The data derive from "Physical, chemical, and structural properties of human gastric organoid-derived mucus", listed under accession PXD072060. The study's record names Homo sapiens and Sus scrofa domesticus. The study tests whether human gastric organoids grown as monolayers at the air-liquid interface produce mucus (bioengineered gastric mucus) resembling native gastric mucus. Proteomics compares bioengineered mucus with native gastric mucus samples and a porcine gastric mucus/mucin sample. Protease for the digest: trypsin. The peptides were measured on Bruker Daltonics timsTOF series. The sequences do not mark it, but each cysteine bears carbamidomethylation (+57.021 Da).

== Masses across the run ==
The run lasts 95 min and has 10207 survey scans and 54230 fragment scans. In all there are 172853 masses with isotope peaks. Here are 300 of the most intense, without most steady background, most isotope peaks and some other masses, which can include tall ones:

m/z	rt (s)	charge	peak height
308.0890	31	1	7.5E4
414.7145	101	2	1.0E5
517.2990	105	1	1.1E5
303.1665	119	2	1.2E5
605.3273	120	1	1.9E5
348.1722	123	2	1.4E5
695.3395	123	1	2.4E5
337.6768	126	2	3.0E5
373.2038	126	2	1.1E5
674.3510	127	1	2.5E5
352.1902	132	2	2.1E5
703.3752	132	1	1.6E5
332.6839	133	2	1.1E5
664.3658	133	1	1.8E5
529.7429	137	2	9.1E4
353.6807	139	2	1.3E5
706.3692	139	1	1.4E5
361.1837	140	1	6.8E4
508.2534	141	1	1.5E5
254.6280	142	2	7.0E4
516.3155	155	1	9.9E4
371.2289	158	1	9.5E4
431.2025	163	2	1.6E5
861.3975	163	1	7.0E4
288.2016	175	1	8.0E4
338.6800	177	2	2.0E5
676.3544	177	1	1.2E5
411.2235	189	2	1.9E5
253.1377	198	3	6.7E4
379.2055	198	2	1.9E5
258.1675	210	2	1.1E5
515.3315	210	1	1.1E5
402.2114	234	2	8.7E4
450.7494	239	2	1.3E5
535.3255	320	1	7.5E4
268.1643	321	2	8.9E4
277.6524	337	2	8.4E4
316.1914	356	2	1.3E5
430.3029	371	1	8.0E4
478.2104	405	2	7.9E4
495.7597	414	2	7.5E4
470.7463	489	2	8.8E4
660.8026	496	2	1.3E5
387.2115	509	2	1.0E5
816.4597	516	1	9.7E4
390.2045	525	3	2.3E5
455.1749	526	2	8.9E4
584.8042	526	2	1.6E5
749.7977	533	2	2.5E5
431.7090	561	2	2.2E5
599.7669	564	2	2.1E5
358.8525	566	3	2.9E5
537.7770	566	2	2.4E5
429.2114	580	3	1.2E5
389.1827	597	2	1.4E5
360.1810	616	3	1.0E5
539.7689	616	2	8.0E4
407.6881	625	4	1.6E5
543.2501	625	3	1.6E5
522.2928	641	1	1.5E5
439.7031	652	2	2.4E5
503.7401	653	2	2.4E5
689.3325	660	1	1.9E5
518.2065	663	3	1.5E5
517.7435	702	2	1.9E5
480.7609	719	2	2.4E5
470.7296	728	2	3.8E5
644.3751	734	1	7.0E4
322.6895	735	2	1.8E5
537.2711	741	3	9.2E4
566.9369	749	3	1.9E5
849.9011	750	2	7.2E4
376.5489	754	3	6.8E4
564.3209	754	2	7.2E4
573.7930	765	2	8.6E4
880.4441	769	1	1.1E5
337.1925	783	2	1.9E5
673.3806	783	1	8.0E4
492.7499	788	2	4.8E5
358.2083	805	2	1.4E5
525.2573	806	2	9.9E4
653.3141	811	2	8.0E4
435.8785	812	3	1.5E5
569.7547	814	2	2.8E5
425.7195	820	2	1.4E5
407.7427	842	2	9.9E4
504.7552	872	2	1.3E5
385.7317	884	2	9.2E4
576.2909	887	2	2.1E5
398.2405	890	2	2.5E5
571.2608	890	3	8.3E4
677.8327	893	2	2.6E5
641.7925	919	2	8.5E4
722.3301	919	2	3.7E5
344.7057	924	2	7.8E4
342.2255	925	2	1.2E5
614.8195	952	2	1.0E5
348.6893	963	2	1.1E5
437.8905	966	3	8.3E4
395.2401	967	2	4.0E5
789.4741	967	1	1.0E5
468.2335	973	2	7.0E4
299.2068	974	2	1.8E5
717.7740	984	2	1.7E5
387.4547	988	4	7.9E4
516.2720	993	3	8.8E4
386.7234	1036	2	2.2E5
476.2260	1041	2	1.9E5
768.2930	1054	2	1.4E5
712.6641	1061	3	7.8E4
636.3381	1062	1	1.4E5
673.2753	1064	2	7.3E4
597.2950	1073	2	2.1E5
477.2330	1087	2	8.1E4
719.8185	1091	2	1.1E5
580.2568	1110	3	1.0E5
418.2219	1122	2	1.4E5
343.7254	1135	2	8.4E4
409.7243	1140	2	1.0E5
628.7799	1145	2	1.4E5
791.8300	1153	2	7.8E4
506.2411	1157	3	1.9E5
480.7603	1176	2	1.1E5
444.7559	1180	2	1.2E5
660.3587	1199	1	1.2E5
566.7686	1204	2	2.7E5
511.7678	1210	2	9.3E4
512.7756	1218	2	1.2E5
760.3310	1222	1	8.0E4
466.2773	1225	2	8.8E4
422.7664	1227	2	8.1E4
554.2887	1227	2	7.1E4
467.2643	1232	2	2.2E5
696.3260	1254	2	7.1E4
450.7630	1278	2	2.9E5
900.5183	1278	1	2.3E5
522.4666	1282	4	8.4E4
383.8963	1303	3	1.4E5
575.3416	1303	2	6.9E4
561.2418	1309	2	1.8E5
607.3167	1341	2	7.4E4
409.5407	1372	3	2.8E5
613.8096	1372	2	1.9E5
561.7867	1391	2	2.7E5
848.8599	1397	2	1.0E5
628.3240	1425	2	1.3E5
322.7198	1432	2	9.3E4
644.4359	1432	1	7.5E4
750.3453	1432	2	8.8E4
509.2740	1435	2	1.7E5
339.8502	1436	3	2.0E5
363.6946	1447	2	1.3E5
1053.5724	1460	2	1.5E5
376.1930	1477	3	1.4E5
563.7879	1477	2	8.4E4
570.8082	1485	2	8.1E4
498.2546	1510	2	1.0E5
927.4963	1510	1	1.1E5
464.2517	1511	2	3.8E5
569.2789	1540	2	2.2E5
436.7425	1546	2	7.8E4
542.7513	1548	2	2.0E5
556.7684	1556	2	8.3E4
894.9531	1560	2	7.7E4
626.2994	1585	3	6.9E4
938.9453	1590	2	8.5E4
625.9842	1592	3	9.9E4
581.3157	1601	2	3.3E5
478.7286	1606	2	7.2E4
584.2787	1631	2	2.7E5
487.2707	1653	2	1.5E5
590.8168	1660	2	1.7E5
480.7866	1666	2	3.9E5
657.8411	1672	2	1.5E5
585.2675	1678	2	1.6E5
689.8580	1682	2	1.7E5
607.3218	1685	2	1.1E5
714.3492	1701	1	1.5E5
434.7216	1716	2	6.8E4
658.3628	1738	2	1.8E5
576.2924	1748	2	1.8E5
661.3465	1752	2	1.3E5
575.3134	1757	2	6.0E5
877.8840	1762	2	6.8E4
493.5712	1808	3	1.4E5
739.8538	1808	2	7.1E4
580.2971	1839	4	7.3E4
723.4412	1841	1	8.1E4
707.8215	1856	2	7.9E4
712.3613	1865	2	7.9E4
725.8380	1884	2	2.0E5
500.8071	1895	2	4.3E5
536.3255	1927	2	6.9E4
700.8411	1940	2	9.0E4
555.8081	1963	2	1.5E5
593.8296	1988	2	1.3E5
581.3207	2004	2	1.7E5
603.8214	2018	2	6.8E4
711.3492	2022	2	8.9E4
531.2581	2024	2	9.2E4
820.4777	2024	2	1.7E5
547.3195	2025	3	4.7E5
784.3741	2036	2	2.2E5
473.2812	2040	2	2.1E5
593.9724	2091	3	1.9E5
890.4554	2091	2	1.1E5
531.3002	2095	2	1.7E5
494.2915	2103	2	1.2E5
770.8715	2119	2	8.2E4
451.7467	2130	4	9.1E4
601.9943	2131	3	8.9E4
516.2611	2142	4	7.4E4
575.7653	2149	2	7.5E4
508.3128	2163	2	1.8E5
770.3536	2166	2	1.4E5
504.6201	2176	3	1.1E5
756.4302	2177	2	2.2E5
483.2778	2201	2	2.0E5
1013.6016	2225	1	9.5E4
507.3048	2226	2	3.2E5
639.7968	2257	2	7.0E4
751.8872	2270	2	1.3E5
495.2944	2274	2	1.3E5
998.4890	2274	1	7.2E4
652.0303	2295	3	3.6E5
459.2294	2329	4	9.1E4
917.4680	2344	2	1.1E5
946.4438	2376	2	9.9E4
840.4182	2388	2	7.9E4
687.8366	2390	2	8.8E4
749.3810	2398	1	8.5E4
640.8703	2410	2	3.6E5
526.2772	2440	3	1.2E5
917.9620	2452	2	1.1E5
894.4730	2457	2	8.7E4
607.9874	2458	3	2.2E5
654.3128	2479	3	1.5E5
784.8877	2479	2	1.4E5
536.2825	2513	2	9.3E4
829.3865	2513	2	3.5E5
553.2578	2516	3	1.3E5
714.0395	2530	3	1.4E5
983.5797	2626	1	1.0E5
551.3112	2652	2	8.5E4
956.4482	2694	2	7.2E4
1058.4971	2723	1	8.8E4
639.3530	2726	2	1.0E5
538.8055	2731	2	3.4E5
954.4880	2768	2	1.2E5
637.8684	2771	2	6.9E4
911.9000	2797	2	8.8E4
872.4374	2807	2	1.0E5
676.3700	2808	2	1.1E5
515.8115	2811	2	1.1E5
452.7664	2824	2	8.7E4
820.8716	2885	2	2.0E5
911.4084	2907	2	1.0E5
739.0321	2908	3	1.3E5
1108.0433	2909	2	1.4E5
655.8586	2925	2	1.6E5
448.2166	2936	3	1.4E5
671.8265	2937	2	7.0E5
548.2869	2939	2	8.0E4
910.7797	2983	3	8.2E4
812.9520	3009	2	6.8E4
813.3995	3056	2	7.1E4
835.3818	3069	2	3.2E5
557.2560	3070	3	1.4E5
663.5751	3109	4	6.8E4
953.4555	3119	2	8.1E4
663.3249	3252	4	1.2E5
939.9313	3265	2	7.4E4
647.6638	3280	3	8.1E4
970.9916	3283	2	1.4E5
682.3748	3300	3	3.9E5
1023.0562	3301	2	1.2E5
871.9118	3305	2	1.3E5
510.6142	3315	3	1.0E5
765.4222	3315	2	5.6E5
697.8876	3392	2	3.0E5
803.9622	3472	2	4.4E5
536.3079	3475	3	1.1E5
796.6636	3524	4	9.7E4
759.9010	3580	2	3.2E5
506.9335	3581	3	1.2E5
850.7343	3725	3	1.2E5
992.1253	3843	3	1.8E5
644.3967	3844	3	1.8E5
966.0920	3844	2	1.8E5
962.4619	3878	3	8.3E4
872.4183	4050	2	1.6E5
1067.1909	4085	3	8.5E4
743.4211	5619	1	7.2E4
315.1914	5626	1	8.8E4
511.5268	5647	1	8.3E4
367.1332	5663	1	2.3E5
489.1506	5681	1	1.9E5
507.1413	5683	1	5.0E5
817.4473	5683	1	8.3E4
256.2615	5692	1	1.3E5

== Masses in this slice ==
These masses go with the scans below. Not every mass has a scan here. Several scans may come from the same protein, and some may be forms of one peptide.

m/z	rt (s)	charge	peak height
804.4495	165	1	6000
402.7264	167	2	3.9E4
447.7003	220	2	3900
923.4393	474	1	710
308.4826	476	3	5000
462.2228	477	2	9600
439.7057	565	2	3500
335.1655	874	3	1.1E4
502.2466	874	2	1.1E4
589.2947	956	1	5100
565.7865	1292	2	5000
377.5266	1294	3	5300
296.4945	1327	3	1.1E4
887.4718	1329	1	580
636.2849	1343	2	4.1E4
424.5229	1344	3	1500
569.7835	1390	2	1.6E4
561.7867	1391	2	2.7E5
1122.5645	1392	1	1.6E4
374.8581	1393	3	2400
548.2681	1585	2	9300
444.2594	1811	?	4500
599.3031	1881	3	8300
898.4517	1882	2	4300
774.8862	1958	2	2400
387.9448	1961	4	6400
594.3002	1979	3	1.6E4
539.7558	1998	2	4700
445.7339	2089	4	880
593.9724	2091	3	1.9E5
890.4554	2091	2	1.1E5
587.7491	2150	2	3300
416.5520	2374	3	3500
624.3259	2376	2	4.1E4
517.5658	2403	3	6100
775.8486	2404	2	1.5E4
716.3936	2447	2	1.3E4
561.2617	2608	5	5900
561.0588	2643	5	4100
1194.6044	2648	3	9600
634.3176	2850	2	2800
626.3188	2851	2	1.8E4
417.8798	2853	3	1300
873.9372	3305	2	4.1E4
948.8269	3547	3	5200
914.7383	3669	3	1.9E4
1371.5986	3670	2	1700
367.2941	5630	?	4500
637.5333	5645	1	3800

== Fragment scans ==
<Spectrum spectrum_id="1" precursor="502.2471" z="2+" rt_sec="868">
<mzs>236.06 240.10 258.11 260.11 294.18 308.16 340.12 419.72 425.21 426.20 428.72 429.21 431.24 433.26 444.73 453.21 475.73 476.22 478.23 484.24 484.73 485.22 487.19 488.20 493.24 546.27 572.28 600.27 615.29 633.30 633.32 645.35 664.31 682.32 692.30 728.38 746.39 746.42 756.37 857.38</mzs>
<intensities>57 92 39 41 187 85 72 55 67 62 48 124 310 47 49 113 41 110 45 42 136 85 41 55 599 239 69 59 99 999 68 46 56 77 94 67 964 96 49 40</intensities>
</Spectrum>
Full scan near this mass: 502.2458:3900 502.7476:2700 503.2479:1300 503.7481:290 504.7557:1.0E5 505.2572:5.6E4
Peak labels: 294.18 -> y2, 431.24 -> y3, 546.27 -> y4, 633.30 -> y5, 746.39 -> y6, 258.11 -> b2, 857.38 -> b7, 615.29 -> y5-18, 728.38 -> y6-18, 428.72 -> y7-18^2, 429.21 -> y7-17^2, 240.10 -> b2-18, 692.30 -> b6-18, 493.24 -> precursor-18^2, 340.12 -> int. SDH, 453.21 -> int. LSDH, 487.19 -> int. SDHF
Peptide candidates:
1) EQLSDHFK: secure, 99%
Source protein: Annexin A10 (ANXA10, Q9UJ72)

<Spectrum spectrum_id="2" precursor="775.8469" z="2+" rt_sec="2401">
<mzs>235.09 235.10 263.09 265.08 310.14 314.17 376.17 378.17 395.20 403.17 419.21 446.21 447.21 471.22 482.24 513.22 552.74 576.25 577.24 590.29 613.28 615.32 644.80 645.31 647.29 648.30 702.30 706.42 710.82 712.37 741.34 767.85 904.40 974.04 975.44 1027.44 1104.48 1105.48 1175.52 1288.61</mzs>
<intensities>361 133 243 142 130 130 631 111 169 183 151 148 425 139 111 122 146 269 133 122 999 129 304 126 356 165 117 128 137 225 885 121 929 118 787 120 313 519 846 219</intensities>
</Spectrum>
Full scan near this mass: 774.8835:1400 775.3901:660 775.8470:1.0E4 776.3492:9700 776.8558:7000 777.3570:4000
Peak labels: 395.20 -> y3, 613.28 -> y5, 741.34 -> y6, 904.40 -> y7, 975.44 -> y8, 1104.48 -> y9, 552.74 -> y9^2, 1175.52 -> y10, 1288.61 -> y11, 644.80 -> y11^2, 263.09 -> b2, 376.17 -> b3, 447.21 -> b4, 576.25 -> b5, 647.29 -> b6, 378.17 -> y3-17, 235.09 -> a2, 314.17 -> int. IAE
Peptide candidates:
1) MMIAEAYQSMYGR: secure, 99%
Source protein: Annexin A10 (ANXA10, Q9UJ72)

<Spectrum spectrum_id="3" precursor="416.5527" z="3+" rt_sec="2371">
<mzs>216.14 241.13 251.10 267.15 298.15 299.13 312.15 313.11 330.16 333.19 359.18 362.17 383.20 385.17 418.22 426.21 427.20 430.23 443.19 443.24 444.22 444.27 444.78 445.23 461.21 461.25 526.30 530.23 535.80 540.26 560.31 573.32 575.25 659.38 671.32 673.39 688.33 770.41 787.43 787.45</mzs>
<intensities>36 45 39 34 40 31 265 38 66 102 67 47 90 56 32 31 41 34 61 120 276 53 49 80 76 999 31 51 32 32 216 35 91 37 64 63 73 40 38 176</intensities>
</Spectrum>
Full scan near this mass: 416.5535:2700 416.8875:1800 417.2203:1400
Peak labels: 333.19 -> y3, 461.25 -> y4, 560.31 -> y5, 673.39 -> y6, 787.45 -> y7, 330.16 -> b3, 461.21 -> b4, 575.25 -> b5, 688.33 -> b6, 443.24 -> y4-18, 444.22 -> y4-17, 770.41 -> y7-17, 312.15 -> b3-18, 443.19 -> b4-18, 671.32 -> b6-17, 359.18 -> int. LMN
Peptide candidates:
1) DTLMNLVQGTR: secure, 99%
Source protein: Annexin A10 (ANXA10, Q9UJ72)

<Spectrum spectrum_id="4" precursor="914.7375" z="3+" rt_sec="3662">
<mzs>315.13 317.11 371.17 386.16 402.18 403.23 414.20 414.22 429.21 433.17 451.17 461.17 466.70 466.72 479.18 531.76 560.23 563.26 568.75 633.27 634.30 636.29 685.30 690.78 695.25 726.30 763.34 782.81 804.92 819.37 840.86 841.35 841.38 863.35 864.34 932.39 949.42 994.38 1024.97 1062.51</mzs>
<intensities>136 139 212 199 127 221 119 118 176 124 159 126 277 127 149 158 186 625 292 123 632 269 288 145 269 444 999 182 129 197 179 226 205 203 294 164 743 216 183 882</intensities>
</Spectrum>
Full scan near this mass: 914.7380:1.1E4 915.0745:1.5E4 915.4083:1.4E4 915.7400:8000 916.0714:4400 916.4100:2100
Peak labels: 403.23 -> y3, 563.26 -> y4, 634.30 -> y5, 763.34 -> y6, 949.42 -> y7, 1062.51 -> y8, 531.76 -> y8^2, 479.18 -> b4, 695.25 -> b6, 863.35 -> b8, 994.38 -> b9, 932.39 -> y7-17, 466.70 -> y7-17^2, 461.17 -> b4-18, 402.18 -> int. MAAQ
Peptide candidates:
1) EEGYTDPAMAAQDAMVLWEACQQK: probable, 90%
Source protein: Annexin A10 (ANXA10, Q9UJ72)

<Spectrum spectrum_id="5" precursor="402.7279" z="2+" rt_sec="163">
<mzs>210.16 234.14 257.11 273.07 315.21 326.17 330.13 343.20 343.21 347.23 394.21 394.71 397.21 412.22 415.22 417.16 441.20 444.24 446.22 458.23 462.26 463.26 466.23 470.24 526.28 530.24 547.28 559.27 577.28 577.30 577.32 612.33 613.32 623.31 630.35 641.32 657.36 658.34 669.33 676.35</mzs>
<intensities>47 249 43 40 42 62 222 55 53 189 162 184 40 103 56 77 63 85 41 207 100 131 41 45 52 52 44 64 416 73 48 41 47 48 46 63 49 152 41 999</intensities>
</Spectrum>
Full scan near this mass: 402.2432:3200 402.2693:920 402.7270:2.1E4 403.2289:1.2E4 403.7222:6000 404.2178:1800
Peak labels: 234.14 -> y2, 347.23 -> y3, 462.26 -> y4, 577.28 -> y5, 676.35 -> y6, 343.20 -> b3, 458.23 -> b4, 658.34 -> b6, 444.24 -> y4-18, 559.27 -> y5-18, 210.16 -> b2-18, 326.17 -> b3-17, 441.20 -> b4-17, 641.32 -> b6-17, 630.35 -> a6, 394.21 -> precursor-17^2, 330.13 -> int. VDD
Peptide candidates:
1) KVDDLSK: secure, 99%
Source protein: Gastrokine-1 (GKN1, Q9NS71)

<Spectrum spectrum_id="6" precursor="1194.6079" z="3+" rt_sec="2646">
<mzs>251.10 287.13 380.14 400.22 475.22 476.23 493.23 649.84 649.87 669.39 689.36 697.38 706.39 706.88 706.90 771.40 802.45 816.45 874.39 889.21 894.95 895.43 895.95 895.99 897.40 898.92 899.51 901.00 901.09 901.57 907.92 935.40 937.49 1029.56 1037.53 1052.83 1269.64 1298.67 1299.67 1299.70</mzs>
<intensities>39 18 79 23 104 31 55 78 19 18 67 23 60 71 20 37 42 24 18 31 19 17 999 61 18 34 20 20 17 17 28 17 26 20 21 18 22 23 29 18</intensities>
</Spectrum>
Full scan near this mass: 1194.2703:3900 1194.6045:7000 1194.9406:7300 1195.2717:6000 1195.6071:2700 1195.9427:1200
Peak labels: none
Peptide candidates: unassigned

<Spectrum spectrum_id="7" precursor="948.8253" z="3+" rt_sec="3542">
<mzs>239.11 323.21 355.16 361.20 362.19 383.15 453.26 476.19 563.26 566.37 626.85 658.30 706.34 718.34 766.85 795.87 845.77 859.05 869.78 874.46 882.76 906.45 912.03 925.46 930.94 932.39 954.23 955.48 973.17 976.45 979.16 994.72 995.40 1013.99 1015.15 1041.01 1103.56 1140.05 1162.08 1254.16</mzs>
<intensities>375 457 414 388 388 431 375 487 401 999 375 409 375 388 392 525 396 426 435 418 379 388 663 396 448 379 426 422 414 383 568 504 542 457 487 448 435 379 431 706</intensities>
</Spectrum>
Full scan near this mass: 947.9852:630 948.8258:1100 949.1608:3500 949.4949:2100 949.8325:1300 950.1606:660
Peak labels: 566.37 -> y5, 912.03 -> y17^2, 239.11 -> b2, 476.19 -> b8^2, 1140.05 -> b21^2
Peptide candidates:
1) THTCPPCPAPELLGGPSVFLFPPKPK: uncertain, 60%
Source protein: Immunoglobulin gamma-1 heavy chain (P0DOX5) (or a close relative), if the peptide is right

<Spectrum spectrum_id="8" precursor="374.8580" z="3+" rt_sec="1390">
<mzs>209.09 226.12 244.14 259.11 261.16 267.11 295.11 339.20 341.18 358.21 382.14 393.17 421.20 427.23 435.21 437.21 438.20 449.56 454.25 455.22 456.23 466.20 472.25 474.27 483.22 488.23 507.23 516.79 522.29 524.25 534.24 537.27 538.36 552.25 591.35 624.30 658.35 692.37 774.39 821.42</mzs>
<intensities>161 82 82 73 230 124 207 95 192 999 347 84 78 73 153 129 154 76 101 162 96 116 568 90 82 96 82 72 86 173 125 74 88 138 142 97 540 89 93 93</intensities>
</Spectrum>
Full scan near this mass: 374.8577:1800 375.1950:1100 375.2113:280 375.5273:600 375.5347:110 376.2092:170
Peak labels: 261.16 -> y2, 358.21 -> y3, 472.25 -> y4, 658.35 -> y6, 821.42 -> y7, 552.25 -> b5, 341.18 -> y3-17, 455.22 -> y4-17, 534.24 -> b5-18, 524.25 -> a5, 295.11 -> int. MY, 382.14 -> int. MYS
Peptide candidates:
1) GLMYSVNPNK: secure, 99%
Source protein: Gastrokine-1 (GKN1, Q9NS71)

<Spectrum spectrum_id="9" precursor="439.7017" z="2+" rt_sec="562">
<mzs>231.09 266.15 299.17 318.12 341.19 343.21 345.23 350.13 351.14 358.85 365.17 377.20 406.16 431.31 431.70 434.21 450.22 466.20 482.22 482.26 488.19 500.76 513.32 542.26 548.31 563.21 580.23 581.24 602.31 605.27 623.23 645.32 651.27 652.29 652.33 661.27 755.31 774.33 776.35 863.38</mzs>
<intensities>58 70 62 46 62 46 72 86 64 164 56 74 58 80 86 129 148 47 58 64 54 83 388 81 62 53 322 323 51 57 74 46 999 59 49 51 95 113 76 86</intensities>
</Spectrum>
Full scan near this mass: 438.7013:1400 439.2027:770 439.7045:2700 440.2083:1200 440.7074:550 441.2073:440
Peak labels: 466.20 -> y3, 580.23 -> y4, 651.27 -> y5, 299.17 -> b3, 563.21 -> y4-17
Peptide candidates:
1) NIANMCR: probable, 90%
Source protein: Gastrokine-1 (GKN1, Q9NS71)

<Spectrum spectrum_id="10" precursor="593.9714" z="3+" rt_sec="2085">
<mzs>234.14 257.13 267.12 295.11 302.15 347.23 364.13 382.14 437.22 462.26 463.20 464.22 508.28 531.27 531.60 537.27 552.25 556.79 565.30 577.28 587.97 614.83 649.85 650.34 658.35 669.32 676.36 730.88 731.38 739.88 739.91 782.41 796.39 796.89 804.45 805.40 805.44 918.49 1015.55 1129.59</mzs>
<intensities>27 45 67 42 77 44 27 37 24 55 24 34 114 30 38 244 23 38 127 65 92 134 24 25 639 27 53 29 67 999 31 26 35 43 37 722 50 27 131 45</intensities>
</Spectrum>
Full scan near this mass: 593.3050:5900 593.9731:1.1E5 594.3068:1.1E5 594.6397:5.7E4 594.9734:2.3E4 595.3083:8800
Relative to scan 8, the neutral mass is about 657.34 Da heavier. Shared peaks include scan 8's b5. Moved by the same mass: that scan's y2 to 918.49 (y8 here), y3 to 1015.55 (y9 here), y4 to 1129.59 (y10 here).
Peak labels: 234.14 -> y2, 347.23 -> y3, 462.26 -> y4, 577.28 -> y5, 676.36 -> y6, 804.45 -> y7, 918.49 -> y8, 1015.55 -> y9, 508.28 -> y9^2, 1129.59 -> y10, 565.30 -> y10^2, 614.83 -> y11^2, 658.35 -> y12^2, 739.88 -> y13^2, 805.40 -> y14^2, 537.27 -> y14^3, 302.15 -> b3, 552.25 -> b5, 556.79 -> y10-17^2, 730.88 -> y13-18^2, 731.38 -> y13-17^2, 796.39 -> y14-18^2, 796.89 -> y14-17^2, 587.97 -> precursor-18^3, 267.12 -> int. MY-28, 295.11 -> int. MY, 364.13 -> int. MYS-18, 382.14 -> int. MYS, 464.22 -> int. YSVN, 669.32 -> int. PNKVDD
Peptide candidates:
1) GLMYSVNPNKVDDLSK: secure, 99%
Source protein: Gastrokine-1 (GKN1, Q9NS71)

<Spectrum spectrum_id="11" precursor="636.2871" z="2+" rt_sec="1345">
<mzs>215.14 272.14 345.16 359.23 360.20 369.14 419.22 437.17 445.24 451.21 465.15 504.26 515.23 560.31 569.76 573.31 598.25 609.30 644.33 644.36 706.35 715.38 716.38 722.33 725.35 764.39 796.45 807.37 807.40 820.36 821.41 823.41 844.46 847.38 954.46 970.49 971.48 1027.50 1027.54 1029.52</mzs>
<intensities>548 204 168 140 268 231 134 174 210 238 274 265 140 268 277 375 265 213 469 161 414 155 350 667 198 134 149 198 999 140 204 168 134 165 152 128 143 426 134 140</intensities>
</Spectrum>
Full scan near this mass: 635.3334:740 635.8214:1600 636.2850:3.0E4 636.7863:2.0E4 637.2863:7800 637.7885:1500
Peak labels: 437.17 -> y3, 807.40 -> y6, 954.46 -> y7, 465.15 -> b4, 706.35 -> b6, 569.76 -> y9-18^2, 345.16 -> b6-17^2
Peptide candidates:
1) DDSFLKEM[Oxidation]DR: probable, 90%
Source protein: Cullin family profile domain-containing protein (LOC102159347, A0A5G2RAW8, Sus scrofa)

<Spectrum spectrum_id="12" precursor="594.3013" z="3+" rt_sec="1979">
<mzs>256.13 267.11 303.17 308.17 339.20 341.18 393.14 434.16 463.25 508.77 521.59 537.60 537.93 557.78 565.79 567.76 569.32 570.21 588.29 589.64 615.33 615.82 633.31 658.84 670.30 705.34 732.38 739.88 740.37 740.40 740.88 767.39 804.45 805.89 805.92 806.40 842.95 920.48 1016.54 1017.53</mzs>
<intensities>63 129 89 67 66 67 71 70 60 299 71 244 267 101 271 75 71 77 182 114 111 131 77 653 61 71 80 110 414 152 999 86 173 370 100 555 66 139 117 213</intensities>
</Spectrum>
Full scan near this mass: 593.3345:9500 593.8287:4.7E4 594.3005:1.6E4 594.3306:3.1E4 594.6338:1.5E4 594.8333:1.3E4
Against scan 10, the neutral mass is about 0.99 Da heavier. The peaks in common include scan 10's y7. Moved by the same mass, divided by the ion's charge: scan 10's y9 to 1016.54, y9^2 to 508.77, y10^2 to 565.79, y11^2 to 615.33, y12^2 to 658.84.
Peak labels: 804.45 -> y7, 1016.54 -> y9, 508.77 -> y9^2, 565.79 -> y10^2, 615.33 -> y11^2, 658.84 -> y12^2, 740.37 -> y13^2, 805.89 -> y14^2, 537.60 -> y14^3, 633.31 -> b6-18, 588.29 -> precursor-18^3, 341.18 -> int. PN[Deamidated]K, 537.93 -> y14^3 M+1, 615.82 -> y11^2 M+1, 806.40 -> y14^2 M+1
Peptide candidates:
1) GLMYSVNPN[Deamidated]KVDDLSK: probable, 85%
Source protein: Gastrokine-1 (GKN1, Q9NS71)

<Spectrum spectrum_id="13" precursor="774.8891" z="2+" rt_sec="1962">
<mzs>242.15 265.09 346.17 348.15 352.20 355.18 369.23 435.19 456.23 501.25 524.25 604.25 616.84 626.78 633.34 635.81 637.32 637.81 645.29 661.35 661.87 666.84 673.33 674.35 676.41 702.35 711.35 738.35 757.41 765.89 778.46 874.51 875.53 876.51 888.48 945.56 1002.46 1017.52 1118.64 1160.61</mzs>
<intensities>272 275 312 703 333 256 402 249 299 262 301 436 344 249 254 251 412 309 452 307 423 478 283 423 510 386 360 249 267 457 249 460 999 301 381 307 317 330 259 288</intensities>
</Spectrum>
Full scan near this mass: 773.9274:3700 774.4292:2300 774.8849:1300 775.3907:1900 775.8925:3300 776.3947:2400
Peak labels: 346.17 -> b3-18, 635.81 -> b11-18^2, 765.89 -> precursor-18^2
Peptide candidates:
1) LYSAIHDFGFHNK: uncertain, 60%
Source protein: Annexin A10 (ANXA10, Q9UJ72), if the peptide is right

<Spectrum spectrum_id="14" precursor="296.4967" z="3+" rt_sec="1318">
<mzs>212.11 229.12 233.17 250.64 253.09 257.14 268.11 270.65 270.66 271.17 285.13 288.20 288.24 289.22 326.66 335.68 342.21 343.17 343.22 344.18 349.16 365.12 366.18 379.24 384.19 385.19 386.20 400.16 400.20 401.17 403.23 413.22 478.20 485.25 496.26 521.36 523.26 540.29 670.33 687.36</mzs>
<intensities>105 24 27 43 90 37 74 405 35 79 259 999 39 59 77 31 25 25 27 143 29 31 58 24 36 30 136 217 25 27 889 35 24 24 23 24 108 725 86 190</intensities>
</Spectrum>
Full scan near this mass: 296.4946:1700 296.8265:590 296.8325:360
Peak labels: 288.20 -> y2, 403.23 -> y3, 540.29 -> y4, 270.65 -> y4^2, 687.36 -> y5, 344.18 -> y5^2, 485.25 -> b4, 386.20 -> y3-17, 523.26 -> y4-17, 670.33 -> y5-17, 229.12 -> int. DI, 253.09 -> int. HD, 285.13 -> int. FH, 366.18 -> int. HDI, 400.16 -> int. FHD
Peptide candidates:
1) SLFHDIR: secure, 99%
Source protein: Annexin A10 (ANXA10, Q9UJ72)

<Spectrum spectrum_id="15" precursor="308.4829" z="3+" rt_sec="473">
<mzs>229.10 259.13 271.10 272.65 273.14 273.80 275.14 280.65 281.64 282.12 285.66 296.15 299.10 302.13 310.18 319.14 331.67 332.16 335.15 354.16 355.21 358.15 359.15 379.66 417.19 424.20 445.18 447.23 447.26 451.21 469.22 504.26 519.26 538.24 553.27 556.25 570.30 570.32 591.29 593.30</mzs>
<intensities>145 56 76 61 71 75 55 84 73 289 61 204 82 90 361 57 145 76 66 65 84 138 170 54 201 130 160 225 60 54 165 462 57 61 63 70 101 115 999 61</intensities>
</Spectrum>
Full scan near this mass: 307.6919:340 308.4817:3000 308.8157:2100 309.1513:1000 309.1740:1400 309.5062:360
Peak labels: 310.18 -> y2, 447.23 -> y3, 504.26 -> y4, 591.29 -> y5, 296.15 -> y5^2, 331.67 -> y6^2, 282.12 -> int. SGH, 358.15 -> int. GHY, 445.18 -> int. SGHY
Peptide candidates:
1) NFASGHYK: secure, 99%
Source protein: Annexin A10 (ANXA10, Q9UJ72)

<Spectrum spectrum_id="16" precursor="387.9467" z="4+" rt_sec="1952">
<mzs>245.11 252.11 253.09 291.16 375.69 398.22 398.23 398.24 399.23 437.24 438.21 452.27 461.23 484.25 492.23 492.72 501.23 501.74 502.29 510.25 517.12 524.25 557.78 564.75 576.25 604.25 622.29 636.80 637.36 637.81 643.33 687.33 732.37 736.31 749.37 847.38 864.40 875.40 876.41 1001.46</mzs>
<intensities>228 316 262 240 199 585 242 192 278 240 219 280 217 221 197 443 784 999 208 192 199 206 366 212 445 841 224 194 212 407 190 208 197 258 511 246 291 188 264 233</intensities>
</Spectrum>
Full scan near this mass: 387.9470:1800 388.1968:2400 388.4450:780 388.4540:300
Peak labels: 398.22 -> y3, 749.37 -> y6, 864.40 -> y7, 1001.46 -> y8, 501.23 -> y8^2, 557.78 -> y9^2, 636.80 -> y11^2, 847.38 -> y7-17, 492.23 -> y8-18^2, 492.72 -> y8-17^2
Peptide candidates:
1) LYSAIHDFGFHNK: secure, 99%
Source protein: Annexin A10 (ANXA10, Q9UJ72)

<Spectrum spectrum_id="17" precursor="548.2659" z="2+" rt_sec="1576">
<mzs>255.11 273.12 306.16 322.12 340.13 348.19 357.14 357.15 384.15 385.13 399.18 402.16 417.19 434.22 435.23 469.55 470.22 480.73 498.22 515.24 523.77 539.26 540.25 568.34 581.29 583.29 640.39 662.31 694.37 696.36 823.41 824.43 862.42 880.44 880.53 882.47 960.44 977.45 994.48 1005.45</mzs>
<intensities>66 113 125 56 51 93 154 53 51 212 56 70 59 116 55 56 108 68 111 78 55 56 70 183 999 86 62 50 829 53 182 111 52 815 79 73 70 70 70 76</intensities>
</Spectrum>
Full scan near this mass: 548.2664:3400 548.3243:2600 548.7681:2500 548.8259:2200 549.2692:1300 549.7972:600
Peak labels: 306.16 -> y2, 434.22 -> y3, 581.29 -> y4, 694.37 -> y5, 823.41 -> y6, 880.44 -> y7, 994.48 -> y8, 273.12 -> b3, 402.16 -> b4, 515.24 -> b5, 662.31 -> b6, 417.19 -> y3-17, 862.42 -> y7-18, 977.45 -> y8-17, 255.11 -> b3-18, 384.15 -> b4-18, 385.13 -> b4-17, 498.22 -> b5-17, 539.26 -> precursor-18^2
Peptide candidates:
1) TNGEIFQMR: secure, 99%
Source protein: Annexin A10 (ANXA10, Q9UJ72)

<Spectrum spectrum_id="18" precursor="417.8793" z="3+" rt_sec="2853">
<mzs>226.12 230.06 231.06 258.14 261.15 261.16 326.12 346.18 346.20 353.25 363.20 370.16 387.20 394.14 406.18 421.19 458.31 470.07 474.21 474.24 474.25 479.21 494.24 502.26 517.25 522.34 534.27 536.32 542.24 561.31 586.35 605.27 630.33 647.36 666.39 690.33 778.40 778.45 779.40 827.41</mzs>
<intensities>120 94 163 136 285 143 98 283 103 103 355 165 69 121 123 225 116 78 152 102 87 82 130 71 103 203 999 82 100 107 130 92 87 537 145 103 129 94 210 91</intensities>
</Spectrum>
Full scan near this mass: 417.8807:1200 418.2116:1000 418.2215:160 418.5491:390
Peak labels: 261.15 -> y2, 421.19 -> y3, 534.27 -> y4, 647.36 -> y5, 778.40 -> y6, 346.18 -> b3, 474.24 -> b4, 605.27 -> b5, 517.25 -> y4-17, 630.33 -> y5-17, 387.20 -> int. ILC
Peptide candidates:
1) TMLQMILCNK: secure, 99%
Source protein: Annexin A10 (ANXA10, Q9UJ72)

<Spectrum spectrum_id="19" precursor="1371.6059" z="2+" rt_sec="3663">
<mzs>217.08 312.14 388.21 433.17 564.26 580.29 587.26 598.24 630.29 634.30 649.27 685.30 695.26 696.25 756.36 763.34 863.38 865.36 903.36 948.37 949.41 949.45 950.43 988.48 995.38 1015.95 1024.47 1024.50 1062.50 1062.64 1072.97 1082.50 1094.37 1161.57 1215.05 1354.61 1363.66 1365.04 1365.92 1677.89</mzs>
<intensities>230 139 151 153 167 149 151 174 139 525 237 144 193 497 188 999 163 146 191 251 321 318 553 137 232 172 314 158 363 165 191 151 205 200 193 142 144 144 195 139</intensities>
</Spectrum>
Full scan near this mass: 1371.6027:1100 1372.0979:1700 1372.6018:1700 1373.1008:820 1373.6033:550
Same neutral mass as scan 4, in a different charge state and at about the same time. The peaks in common include that scan's b6, y5, y6, y7 and y8.
Peak labels: 634.30 -> y5, 763.34 -> y6, 949.41 -> y7, 1062.50 -> y8, 1161.57 -> y9, 1363.66 -> y11, 1024.47 -> y18^2, 695.26 -> b6, 1015.95 -> y18-17^2, 1072.97 -> y19-18^2
Peptide candidates:
1) EEGYTDPAMAAQDAMVLWEACQQK: probable, 90%
Source protein: Annexin A10 (ANXA10, Q9UJ72)

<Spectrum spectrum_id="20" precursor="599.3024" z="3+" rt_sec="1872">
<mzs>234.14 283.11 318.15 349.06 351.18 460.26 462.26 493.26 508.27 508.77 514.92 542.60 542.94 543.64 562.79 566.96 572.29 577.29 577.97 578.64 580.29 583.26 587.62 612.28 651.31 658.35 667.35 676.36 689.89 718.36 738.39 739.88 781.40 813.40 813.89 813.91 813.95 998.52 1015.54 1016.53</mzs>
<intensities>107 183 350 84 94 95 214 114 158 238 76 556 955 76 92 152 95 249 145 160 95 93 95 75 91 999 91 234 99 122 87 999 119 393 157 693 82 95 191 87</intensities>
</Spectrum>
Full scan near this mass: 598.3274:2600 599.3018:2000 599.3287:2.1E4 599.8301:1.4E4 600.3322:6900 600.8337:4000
Compared with scan 10, the neutral mass is about 15.99 Da heavier. Shared peaks include scan 10's y2, y4, y5, y6, y9, y9^2, y12^2 and y13^2. Shifted by that mass, divided by the ion's charge: scan 10's b3 to 318.15, y14^2 to 813.40, y14^3 to 542.60.
Peak labels: 234.14 -> y2, 462.26 -> y4, 577.29 -> y5, 676.36 -> y6, 1015.54 -> y9, 508.27 -> y9^2, 658.35 -> y12^2, 739.88 -> y13^2, 813.40 -> y14^2, 542.60 -> y14^3, 580.29 -> y15^3, 318.15 -> b3, 998.52 -> y9-17, 781.40 -> y14-64^2, 577.97 -> precursor-64^3, 542.94 -> y14^3 M+1, 813.91 -> y14^2 M+1
Peptide candidates:
1) GLM[Oxidation]YSVNPNKVDDLSK: secure, 99%
Source protein: Gastrokine-1 (GKN1, Q9NS71)

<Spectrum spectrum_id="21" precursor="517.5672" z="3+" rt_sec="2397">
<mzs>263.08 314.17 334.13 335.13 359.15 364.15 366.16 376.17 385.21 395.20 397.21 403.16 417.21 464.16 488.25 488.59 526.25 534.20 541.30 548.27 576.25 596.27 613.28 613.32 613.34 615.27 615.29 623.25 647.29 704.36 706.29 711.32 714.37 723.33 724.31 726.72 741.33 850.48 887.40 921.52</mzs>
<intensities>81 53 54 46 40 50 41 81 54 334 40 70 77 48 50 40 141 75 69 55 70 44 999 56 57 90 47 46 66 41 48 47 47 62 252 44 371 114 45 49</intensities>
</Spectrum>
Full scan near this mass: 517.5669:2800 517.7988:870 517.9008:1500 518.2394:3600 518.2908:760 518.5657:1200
Same neutral mass as scan 2, at another charge and at about the same time. Shared peaks include scan 2's b2, b3, b5, b6, y3, y5 and y6.
Peak labels: 395.20 -> y3, 526.25 -> y4, 613.28 -> y5, 741.33 -> y6, 263.08 -> b2, 376.17 -> b3, 576.25 -> b5, 647.29 -> b6, 723.33 -> y6-18, 724.31 -> y6-17, 314.17 -> int. IAE, 385.21 -> int. IAEA
Peptide candidates:
1) MMIAEAYQSMYGR: secure, 99%
Source protein: Annexin A10 (ANXA10, Q9UJ72)

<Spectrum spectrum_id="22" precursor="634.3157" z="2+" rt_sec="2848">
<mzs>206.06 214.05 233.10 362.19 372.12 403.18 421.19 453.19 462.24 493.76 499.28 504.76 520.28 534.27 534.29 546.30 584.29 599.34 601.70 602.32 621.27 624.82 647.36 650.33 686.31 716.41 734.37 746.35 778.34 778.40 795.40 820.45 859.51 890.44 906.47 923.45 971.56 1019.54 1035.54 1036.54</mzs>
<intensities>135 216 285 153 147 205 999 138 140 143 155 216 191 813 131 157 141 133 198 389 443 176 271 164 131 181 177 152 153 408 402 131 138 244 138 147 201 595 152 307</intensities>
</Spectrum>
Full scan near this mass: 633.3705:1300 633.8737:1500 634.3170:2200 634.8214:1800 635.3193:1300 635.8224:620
Compared with scan 18, the neutral mass is about 16.00 Da heavier. Recurring here: scan 18's y3, y4, y5 and y6. Shifted by that mass: scan 18's b5 to 621.27.
Peak labels: 421.19 -> y3, 534.27 -> y4, 647.36 -> y5, 778.40 -> y6, 906.47 -> y7, 1019.54 -> y8, 621.27 -> b5, 734.37 -> b6, 403.18 -> y3-18, 602.32 -> precursor-64^2
Peptide candidates:
1) TM[Oxidation]LQMILCNK: secure, 99%
Source protein: Annexin A10 (ANXA10, Q9UJ72)

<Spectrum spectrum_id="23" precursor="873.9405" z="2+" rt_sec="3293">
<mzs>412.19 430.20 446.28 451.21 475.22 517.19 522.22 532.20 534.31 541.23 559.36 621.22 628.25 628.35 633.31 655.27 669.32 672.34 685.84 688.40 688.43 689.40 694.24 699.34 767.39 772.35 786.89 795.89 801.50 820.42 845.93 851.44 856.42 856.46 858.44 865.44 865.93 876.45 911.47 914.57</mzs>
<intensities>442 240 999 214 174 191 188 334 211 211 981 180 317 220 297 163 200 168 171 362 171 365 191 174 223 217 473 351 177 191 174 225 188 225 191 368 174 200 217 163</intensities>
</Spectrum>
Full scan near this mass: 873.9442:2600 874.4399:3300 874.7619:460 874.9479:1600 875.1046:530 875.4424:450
Peak labels: 446.28 -> y4, 559.36 -> y5, 688.40 -> y6, 801.50 -> y7, 914.57 -> y8, 767.39 -> y13^2, 795.89 -> y14^2, 430.20 -> b5, 786.89 -> y14-18^2, 412.19 -> b5-18, 541.23 -> b6-18, 655.27 -> b7-18, 865.44 -> precursor-17^2
Peptide candidates:
1) GVGTDENCLIEILASR: secure, 99%
Source protein: Annexin A10 (ANXA10, Q9UJ72)

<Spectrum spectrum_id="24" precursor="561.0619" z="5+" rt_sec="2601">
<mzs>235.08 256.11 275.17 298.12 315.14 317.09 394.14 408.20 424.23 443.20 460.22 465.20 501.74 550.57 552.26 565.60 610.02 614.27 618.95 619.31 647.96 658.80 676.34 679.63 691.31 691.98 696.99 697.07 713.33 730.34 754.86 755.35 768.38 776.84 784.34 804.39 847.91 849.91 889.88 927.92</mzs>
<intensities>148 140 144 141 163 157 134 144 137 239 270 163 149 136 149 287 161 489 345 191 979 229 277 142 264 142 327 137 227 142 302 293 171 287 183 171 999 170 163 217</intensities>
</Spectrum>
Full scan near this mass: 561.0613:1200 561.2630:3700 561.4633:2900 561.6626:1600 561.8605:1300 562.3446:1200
Peak labels: 275.17 -> y2, 676.34 -> y5, 754.86 -> y12^2, 804.39 -> y13^2, 847.91 -> y14^2, 565.60 -> y14^3, 927.92 -> y15^2, 618.95 -> y15^3, 647.96 -> y16^3, 696.99 -> y17^3, 315.14 -> b2, 443.20 -> b3, 614.27 -> b5, 713.33 -> b6, 298.12 -> b2-17
Peptide candidates:
1) WQQGNVFSCSVMHEALHNHYTQK: secure, 99%
Source protein: Immunoglobulin gamma-1 heavy chain (P0DOX5) (or a close relative)

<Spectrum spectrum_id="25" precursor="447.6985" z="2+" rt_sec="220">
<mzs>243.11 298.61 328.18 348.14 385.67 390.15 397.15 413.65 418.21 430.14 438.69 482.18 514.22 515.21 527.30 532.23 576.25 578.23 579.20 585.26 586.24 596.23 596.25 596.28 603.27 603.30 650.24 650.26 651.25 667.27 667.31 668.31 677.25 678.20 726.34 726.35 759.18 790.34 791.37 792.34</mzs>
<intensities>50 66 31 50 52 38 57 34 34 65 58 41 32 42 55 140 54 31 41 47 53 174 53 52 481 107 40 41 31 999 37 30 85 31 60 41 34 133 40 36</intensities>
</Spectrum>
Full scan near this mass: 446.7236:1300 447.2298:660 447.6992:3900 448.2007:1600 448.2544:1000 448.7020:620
Relative to scan 9, the neutral mass is about 15.99 Da heavier. Moved by the same mass: scan 9's y3 to 482.18, y4 to 596.23, y5 to 667.27.
Peak labels: 482.18 -> y3, 596.23 -> y4, 298.61 -> y4^2, 667.27 -> y5, 532.23 -> y4-64, 579.20 -> y4-17, 603.27 -> y5-64, 650.24 -> y5-17, 438.69 -> precursor-18^2
Peptide candidates:
1) NIANM[Oxidation]CR: probable, 85%
Source protein: Gastrokine-1 (GKN1, Q9NS71)

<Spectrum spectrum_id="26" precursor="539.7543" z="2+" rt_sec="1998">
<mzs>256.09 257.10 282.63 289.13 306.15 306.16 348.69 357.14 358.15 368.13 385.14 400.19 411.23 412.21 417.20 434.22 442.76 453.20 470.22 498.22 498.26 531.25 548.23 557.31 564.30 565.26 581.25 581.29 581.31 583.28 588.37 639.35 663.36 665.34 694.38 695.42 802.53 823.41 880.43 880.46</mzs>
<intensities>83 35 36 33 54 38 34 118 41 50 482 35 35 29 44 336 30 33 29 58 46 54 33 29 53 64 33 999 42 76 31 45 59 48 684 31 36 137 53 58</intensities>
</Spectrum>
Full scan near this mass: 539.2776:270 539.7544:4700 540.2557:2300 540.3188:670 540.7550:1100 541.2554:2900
Relative to scan 17, the neutral mass is about 17.02 Da lighter. The peaks in common include that scan's y3, y4, y5, y6 and y7. Shifted by that mass: scan 17's b3 to 256.09, b4 to 385.14, b5 to 498.22.
Peak labels: 434.22 -> y3, 581.29 -> y4, 694.38 -> y5, 823.41 -> y6, 412.21 -> y6^2, 880.43 -> y7, 256.09 -> b3, 385.14 -> b4, 498.22 -> b5, 289.13 -> y2-17, 282.63 -> y4-17^2, 357.14 -> a4, 470.22 -> a5, 531.25 -> precursor-17^2
Peptide candidates:
1) TN[Ammonia-loss]GEIFQMR: favoured, 75%
Source protein: Annexin A10 (ANXA10, Q9UJ72), if the peptide is right

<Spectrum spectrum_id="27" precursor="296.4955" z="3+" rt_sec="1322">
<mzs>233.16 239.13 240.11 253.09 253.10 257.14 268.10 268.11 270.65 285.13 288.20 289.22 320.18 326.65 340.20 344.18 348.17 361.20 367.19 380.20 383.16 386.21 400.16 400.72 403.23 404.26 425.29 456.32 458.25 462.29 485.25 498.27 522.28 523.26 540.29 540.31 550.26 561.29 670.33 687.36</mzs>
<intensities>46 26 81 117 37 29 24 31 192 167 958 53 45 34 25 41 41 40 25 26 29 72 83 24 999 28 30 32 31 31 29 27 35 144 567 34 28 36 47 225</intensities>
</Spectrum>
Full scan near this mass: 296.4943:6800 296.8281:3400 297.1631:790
The same precursor as scan 14 and at about the same time. Shared peaks include scan 14's b4, y2, y3, y4, y4^2, y5 and y5^2.
Peak labels: 288.20 -> y2, 403.23 -> y3, 540.29 -> y4, 270.65 -> y4^2, 687.36 -> y5, 344.18 -> y5^2, 400.72 -> y6^2, 485.25 -> b4, 386.21 -> y3-17, 522.28 -> y4-18, 523.26 -> y4-17, 670.33 -> y5-17, 253.09 -> int. HD, 285.13 -> int. FH, 400.16 -> int. FHD
Peptide candidates:
1) SLFHDIR: secure, 99%
Source protein: Annexin A10 (ANXA10, Q9UJ72)

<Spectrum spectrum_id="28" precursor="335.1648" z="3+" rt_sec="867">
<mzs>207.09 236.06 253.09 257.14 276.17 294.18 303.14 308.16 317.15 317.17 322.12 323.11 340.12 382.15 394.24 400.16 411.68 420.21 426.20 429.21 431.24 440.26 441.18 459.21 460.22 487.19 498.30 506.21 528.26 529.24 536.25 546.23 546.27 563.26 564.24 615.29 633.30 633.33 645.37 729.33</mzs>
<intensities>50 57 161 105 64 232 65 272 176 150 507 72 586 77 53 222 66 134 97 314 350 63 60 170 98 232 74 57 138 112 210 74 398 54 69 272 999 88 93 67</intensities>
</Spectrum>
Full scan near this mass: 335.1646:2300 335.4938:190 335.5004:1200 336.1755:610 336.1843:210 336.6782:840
Same neutral mass as scan 1, at another charge and at about the same time. The peaks in common include scan 1's y2, y3, y4 and y5.
Peak labels: 294.18 -> y2, 431.24 -> y3, 546.27 -> y4, 633.30 -> y5, 317.15 -> y5^2, 528.26 -> y4-18, 529.24 -> y4-17, 615.29 -> y5-18, 429.21 -> y7-17^2, 322.12 -> int. SDH-18, 340.12 -> int. SDH, 400.16 -> int. DHF, 487.19 -> int. SDHF
Peptide candidates:
1) EQLSDHFK: probable, 95%
Source protein: Annexin A10 (ANXA10, Q9UJ72)

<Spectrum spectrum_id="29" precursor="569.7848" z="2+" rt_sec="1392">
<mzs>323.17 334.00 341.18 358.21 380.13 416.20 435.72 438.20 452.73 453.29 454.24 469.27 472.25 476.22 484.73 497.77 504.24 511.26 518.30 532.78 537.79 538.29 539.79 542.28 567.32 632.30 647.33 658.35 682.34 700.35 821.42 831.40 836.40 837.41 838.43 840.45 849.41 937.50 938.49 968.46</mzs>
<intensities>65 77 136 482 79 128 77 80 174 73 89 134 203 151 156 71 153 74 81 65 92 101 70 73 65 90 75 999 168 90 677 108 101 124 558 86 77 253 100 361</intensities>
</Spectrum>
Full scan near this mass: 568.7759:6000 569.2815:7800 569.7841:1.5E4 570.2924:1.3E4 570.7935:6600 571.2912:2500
Compared with scan 8, this peptide measures about 16.00 Da heavier. Recurring here: scan 8's y3, y4, y6 and y7.
Peak labels: 358.21 -> y3, 472.25 -> y4, 658.35 -> y6, 821.42 -> y7, 968.46 -> y8, 484.73 -> y8^2, 341.18 -> y3-17, 452.73 -> y8-64^2, 476.22 -> y8-17^2
Peptide candidates:
1) GLM[Oxidation]YSVNPNK: secure, 99%
Source protein: Gastrokine-1 (GKN1, Q9NS71)

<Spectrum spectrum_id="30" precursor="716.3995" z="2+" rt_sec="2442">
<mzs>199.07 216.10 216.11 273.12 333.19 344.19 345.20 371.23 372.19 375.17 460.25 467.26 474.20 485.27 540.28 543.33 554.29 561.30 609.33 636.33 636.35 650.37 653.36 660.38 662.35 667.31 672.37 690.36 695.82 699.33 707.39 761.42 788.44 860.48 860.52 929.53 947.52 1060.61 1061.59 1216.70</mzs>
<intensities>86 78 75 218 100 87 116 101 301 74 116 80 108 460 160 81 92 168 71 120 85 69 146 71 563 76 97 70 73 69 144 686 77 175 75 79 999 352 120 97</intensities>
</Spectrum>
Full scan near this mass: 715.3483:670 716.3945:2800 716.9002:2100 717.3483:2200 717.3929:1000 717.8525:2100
Peak labels: 460.25 -> y4, 561.30 -> y5, 662.35 -> y6, 761.42 -> y7, 860.48 -> y8, 947.52 -> y9, 1060.61 -> y10, 1216.70 -> y12, 216.10 -> b2, 273.12 -> b3, 372.19 -> b4, 485.27 -> b5, 650.37 -> y13-18^2, 467.26 -> b5-18, 554.29 -> b6-18, 653.36 -> b7-18, 707.39 -> precursor-18^2
Peptide candidates:
1) NTGVISVVTTGLDR: secure, 99%
Source protein: Cadherin-1 (CDH1, P12830)

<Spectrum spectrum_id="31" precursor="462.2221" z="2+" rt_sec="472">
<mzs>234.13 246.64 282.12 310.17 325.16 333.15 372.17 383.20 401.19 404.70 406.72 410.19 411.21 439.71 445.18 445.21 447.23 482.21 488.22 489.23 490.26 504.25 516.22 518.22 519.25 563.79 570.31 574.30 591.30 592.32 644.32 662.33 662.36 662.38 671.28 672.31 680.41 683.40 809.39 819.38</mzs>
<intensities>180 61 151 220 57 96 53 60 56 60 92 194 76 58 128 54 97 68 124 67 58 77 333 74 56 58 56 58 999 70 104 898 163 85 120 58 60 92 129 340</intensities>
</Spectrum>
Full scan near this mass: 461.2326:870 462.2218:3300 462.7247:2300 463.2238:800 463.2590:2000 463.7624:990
The same neutral mass as scan 15, at another charge and at about the same time. Shared peaks include that scan's y2, y3 and y4.
Peak labels: 310.17 -> y2, 447.23 -> y3, 504.25 -> y4, 662.33 -> y6, 809.39 -> y7, 333.15 -> b3, 644.32 -> y6-18, 234.13 -> a2, 282.12 -> int. SGH, 445.18 -> int. SGHY
Peptide candidates:
1) NFASGHYK: secure, 99%
Source protein: Annexin A10 (ANXA10, Q9UJ72)

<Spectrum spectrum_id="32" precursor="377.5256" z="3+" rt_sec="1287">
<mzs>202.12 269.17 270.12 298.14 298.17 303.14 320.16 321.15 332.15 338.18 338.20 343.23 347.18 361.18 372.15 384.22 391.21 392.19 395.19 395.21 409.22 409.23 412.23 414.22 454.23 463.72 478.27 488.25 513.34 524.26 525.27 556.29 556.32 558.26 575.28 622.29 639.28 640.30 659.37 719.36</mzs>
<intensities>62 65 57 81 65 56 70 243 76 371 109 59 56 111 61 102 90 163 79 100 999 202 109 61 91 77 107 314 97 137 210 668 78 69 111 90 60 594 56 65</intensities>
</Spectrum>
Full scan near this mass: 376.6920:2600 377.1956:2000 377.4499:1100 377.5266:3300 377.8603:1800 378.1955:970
Peak labels: 338.18 -> y2, 409.22 -> y3, 556.29 -> y4, 719.36 -> y5, 412.23 -> b4, 575.28 -> b5, 321.15 -> y2-17, 391.21 -> y3-18, 392.19 -> y3-17, 558.26 -> b5-17, 384.22 -> a4
Peptide candidates:
1) DKPAYFAYR: secure, 99%
Source protein: Annexin A10 (ANXA10, Q9UJ72)

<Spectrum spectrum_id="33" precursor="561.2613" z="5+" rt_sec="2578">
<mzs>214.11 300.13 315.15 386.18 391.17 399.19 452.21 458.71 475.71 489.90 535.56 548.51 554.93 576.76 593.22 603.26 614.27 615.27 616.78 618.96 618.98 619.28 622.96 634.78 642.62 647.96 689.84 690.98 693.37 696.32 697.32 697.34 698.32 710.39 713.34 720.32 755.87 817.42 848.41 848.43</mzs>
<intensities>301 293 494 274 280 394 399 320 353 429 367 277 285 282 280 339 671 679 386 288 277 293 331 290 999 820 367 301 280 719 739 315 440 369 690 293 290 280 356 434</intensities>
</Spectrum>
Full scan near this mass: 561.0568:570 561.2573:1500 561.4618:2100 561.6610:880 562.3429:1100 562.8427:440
Peak labels: 689.84 -> y11^2, 848.41 -> y14^2, 619.28 -> y15^3, 697.32 -> y17^3, 315.15 -> b2, 614.27 -> b5, 713.34 -> b6, 696.32 -> b6-17
Peptide candidates:
1) WQQGNVFSCSVMHEALHN[Deamidated]HYTQK: outside chance, 25%
2) WQQGNVFSCSVMHEALHNHYTQK picked at isotope +1: outside chance, 15%
3) WQQGNVFSCSVMHEALHNHYTQ[Deamidated]K: outside chance, 15%
Source protein: Immunoglobulin gamma-1 heavy chain (P0DOX5) (or a close relative), if the peptide is right

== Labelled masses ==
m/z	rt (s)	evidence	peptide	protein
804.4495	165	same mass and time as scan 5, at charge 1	KVDDLSK	GKN1
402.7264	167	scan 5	KVDDLSK	GKN1
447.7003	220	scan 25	NIANM[Oxidation]CR	GKN1
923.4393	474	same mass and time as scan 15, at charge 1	NFASGHYK	ANXA10
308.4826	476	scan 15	NFASGHYK	ANXA10
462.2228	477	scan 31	NFASGHYK	ANXA10
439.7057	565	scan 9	NIANMCR	GKN1
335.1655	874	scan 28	EQLSDHFK	ANXA10
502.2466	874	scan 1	EQLSDHFK	ANXA10
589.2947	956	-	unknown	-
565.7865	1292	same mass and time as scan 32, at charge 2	DKPAYFAYR	ANXA10
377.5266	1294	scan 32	DKPAYFAYR	ANXA10
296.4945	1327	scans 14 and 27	SLFHDIR	ANXA10
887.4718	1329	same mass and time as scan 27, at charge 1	SLFHDIR	ANXA10
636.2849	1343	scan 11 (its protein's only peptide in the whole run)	DDSFLKEM[Oxidation]DR	Cullin family profile domain-containing protein (A0A5G2RAW8) (rests on one peptide)
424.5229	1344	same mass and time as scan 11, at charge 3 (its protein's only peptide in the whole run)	DDSFLKEM[Oxidation]DR	Cullin family profile domain-containing protein (A0A5G2RAW8) (rests on one peptide)
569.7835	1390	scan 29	GLM[Oxidation]YSVNPNK	GKN1
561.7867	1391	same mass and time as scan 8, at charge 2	GLMYSVNPNK	GKN1
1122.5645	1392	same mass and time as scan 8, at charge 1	GLMYSVNPNK	GKN1
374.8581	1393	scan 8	GLMYSVNPNK	GKN1
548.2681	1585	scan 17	TNGEIFQMR	ANXA10
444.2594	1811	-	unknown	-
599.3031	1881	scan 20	GLM[Oxidation]YSVNPNKVDDLSK	GKN1
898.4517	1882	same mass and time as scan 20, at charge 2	GLM[Oxidation]YSVNPNKVDDLSK	GKN1
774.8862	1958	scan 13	LYSAIHDFGFHNK (uncertain)	ANXA10, if the peptide is right
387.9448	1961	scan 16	LYSAIHDFGFHNK	ANXA10
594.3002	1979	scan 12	GLMYSVNPN[Deamidated]KVDDLSK	GKN1
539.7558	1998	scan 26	TN[Ammonia-loss]GEIFQMR (uncertain)	ANXA10, if the peptide is right
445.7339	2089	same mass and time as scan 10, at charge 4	GLMYSVNPNKVDDLSK	GKN1
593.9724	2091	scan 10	GLMYSVNPNKVDDLSK	GKN1
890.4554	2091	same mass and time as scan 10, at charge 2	GLMYSVNPNKVDDLSK	GKN1
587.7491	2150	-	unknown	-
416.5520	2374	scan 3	DTLMNLVQGTR	ANXA10
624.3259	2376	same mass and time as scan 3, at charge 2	DTLMNLVQGTR	ANXA10
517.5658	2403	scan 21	MMIAEAYQSMYGR	ANXA10
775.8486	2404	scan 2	MMIAEAYQSMYGR	ANXA10
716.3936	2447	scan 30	NTGVISVVTTGLDR	CDH1
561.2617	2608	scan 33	WQQGNVFSCSVMHEALHN[Deamidated]HYTQK (only a guess)	Immunoglobulin gamma-1 heavy chain (P0DOX5) (or a close relative), if the peptide is right
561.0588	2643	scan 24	WQQGNVFSCSVMHEALHNHYTQK	Immunoglobulin gamma-1 heavy chain (P0DOX5) (or a close relative)
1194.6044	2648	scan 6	unknown	-
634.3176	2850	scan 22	TM[Oxidation]LQMILCNK	ANXA10
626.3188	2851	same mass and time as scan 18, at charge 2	TMLQMILCNK	ANXA10
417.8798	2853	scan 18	TMLQMILCNK	ANXA10
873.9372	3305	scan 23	GVGTDENCLIEILASR	ANXA10
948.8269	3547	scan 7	THTCPPCPAPELLGGPSVFLFPPKPK (uncertain)	Immunoglobulin gamma-1 heavy chain (P0DOX5) (or a close relative), if the peptide is right
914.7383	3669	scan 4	EEGYTDPAMAAQDAMVLWEACQQK	ANXA10
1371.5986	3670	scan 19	EEGYTDPAMAAQDAMVLWEACQQK	ANXA10
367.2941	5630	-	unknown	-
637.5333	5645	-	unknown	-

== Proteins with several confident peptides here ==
- Scans 1, 2, 3, 4, 14, 15, 16, 17, 18, 19, 21, 22, 23, 27, 28, 31 and 32: 11 peptides of Annexin A10 (ANXA10, Q9UJ72). These scans cover residues 53-65, 73-80, 104-128, 153-187, 193-202, 247-268 and 296-310 of its 324 residues. Scans 13 and 26 may belong here too.
- Scans 5, 8, 9, 10, 12, 20, 25 and 29: 4 peptides of Gastrokine-1 (GKN1, Q9NS71). These scans cover residues 118-133 and 137-143 of its 185 residues.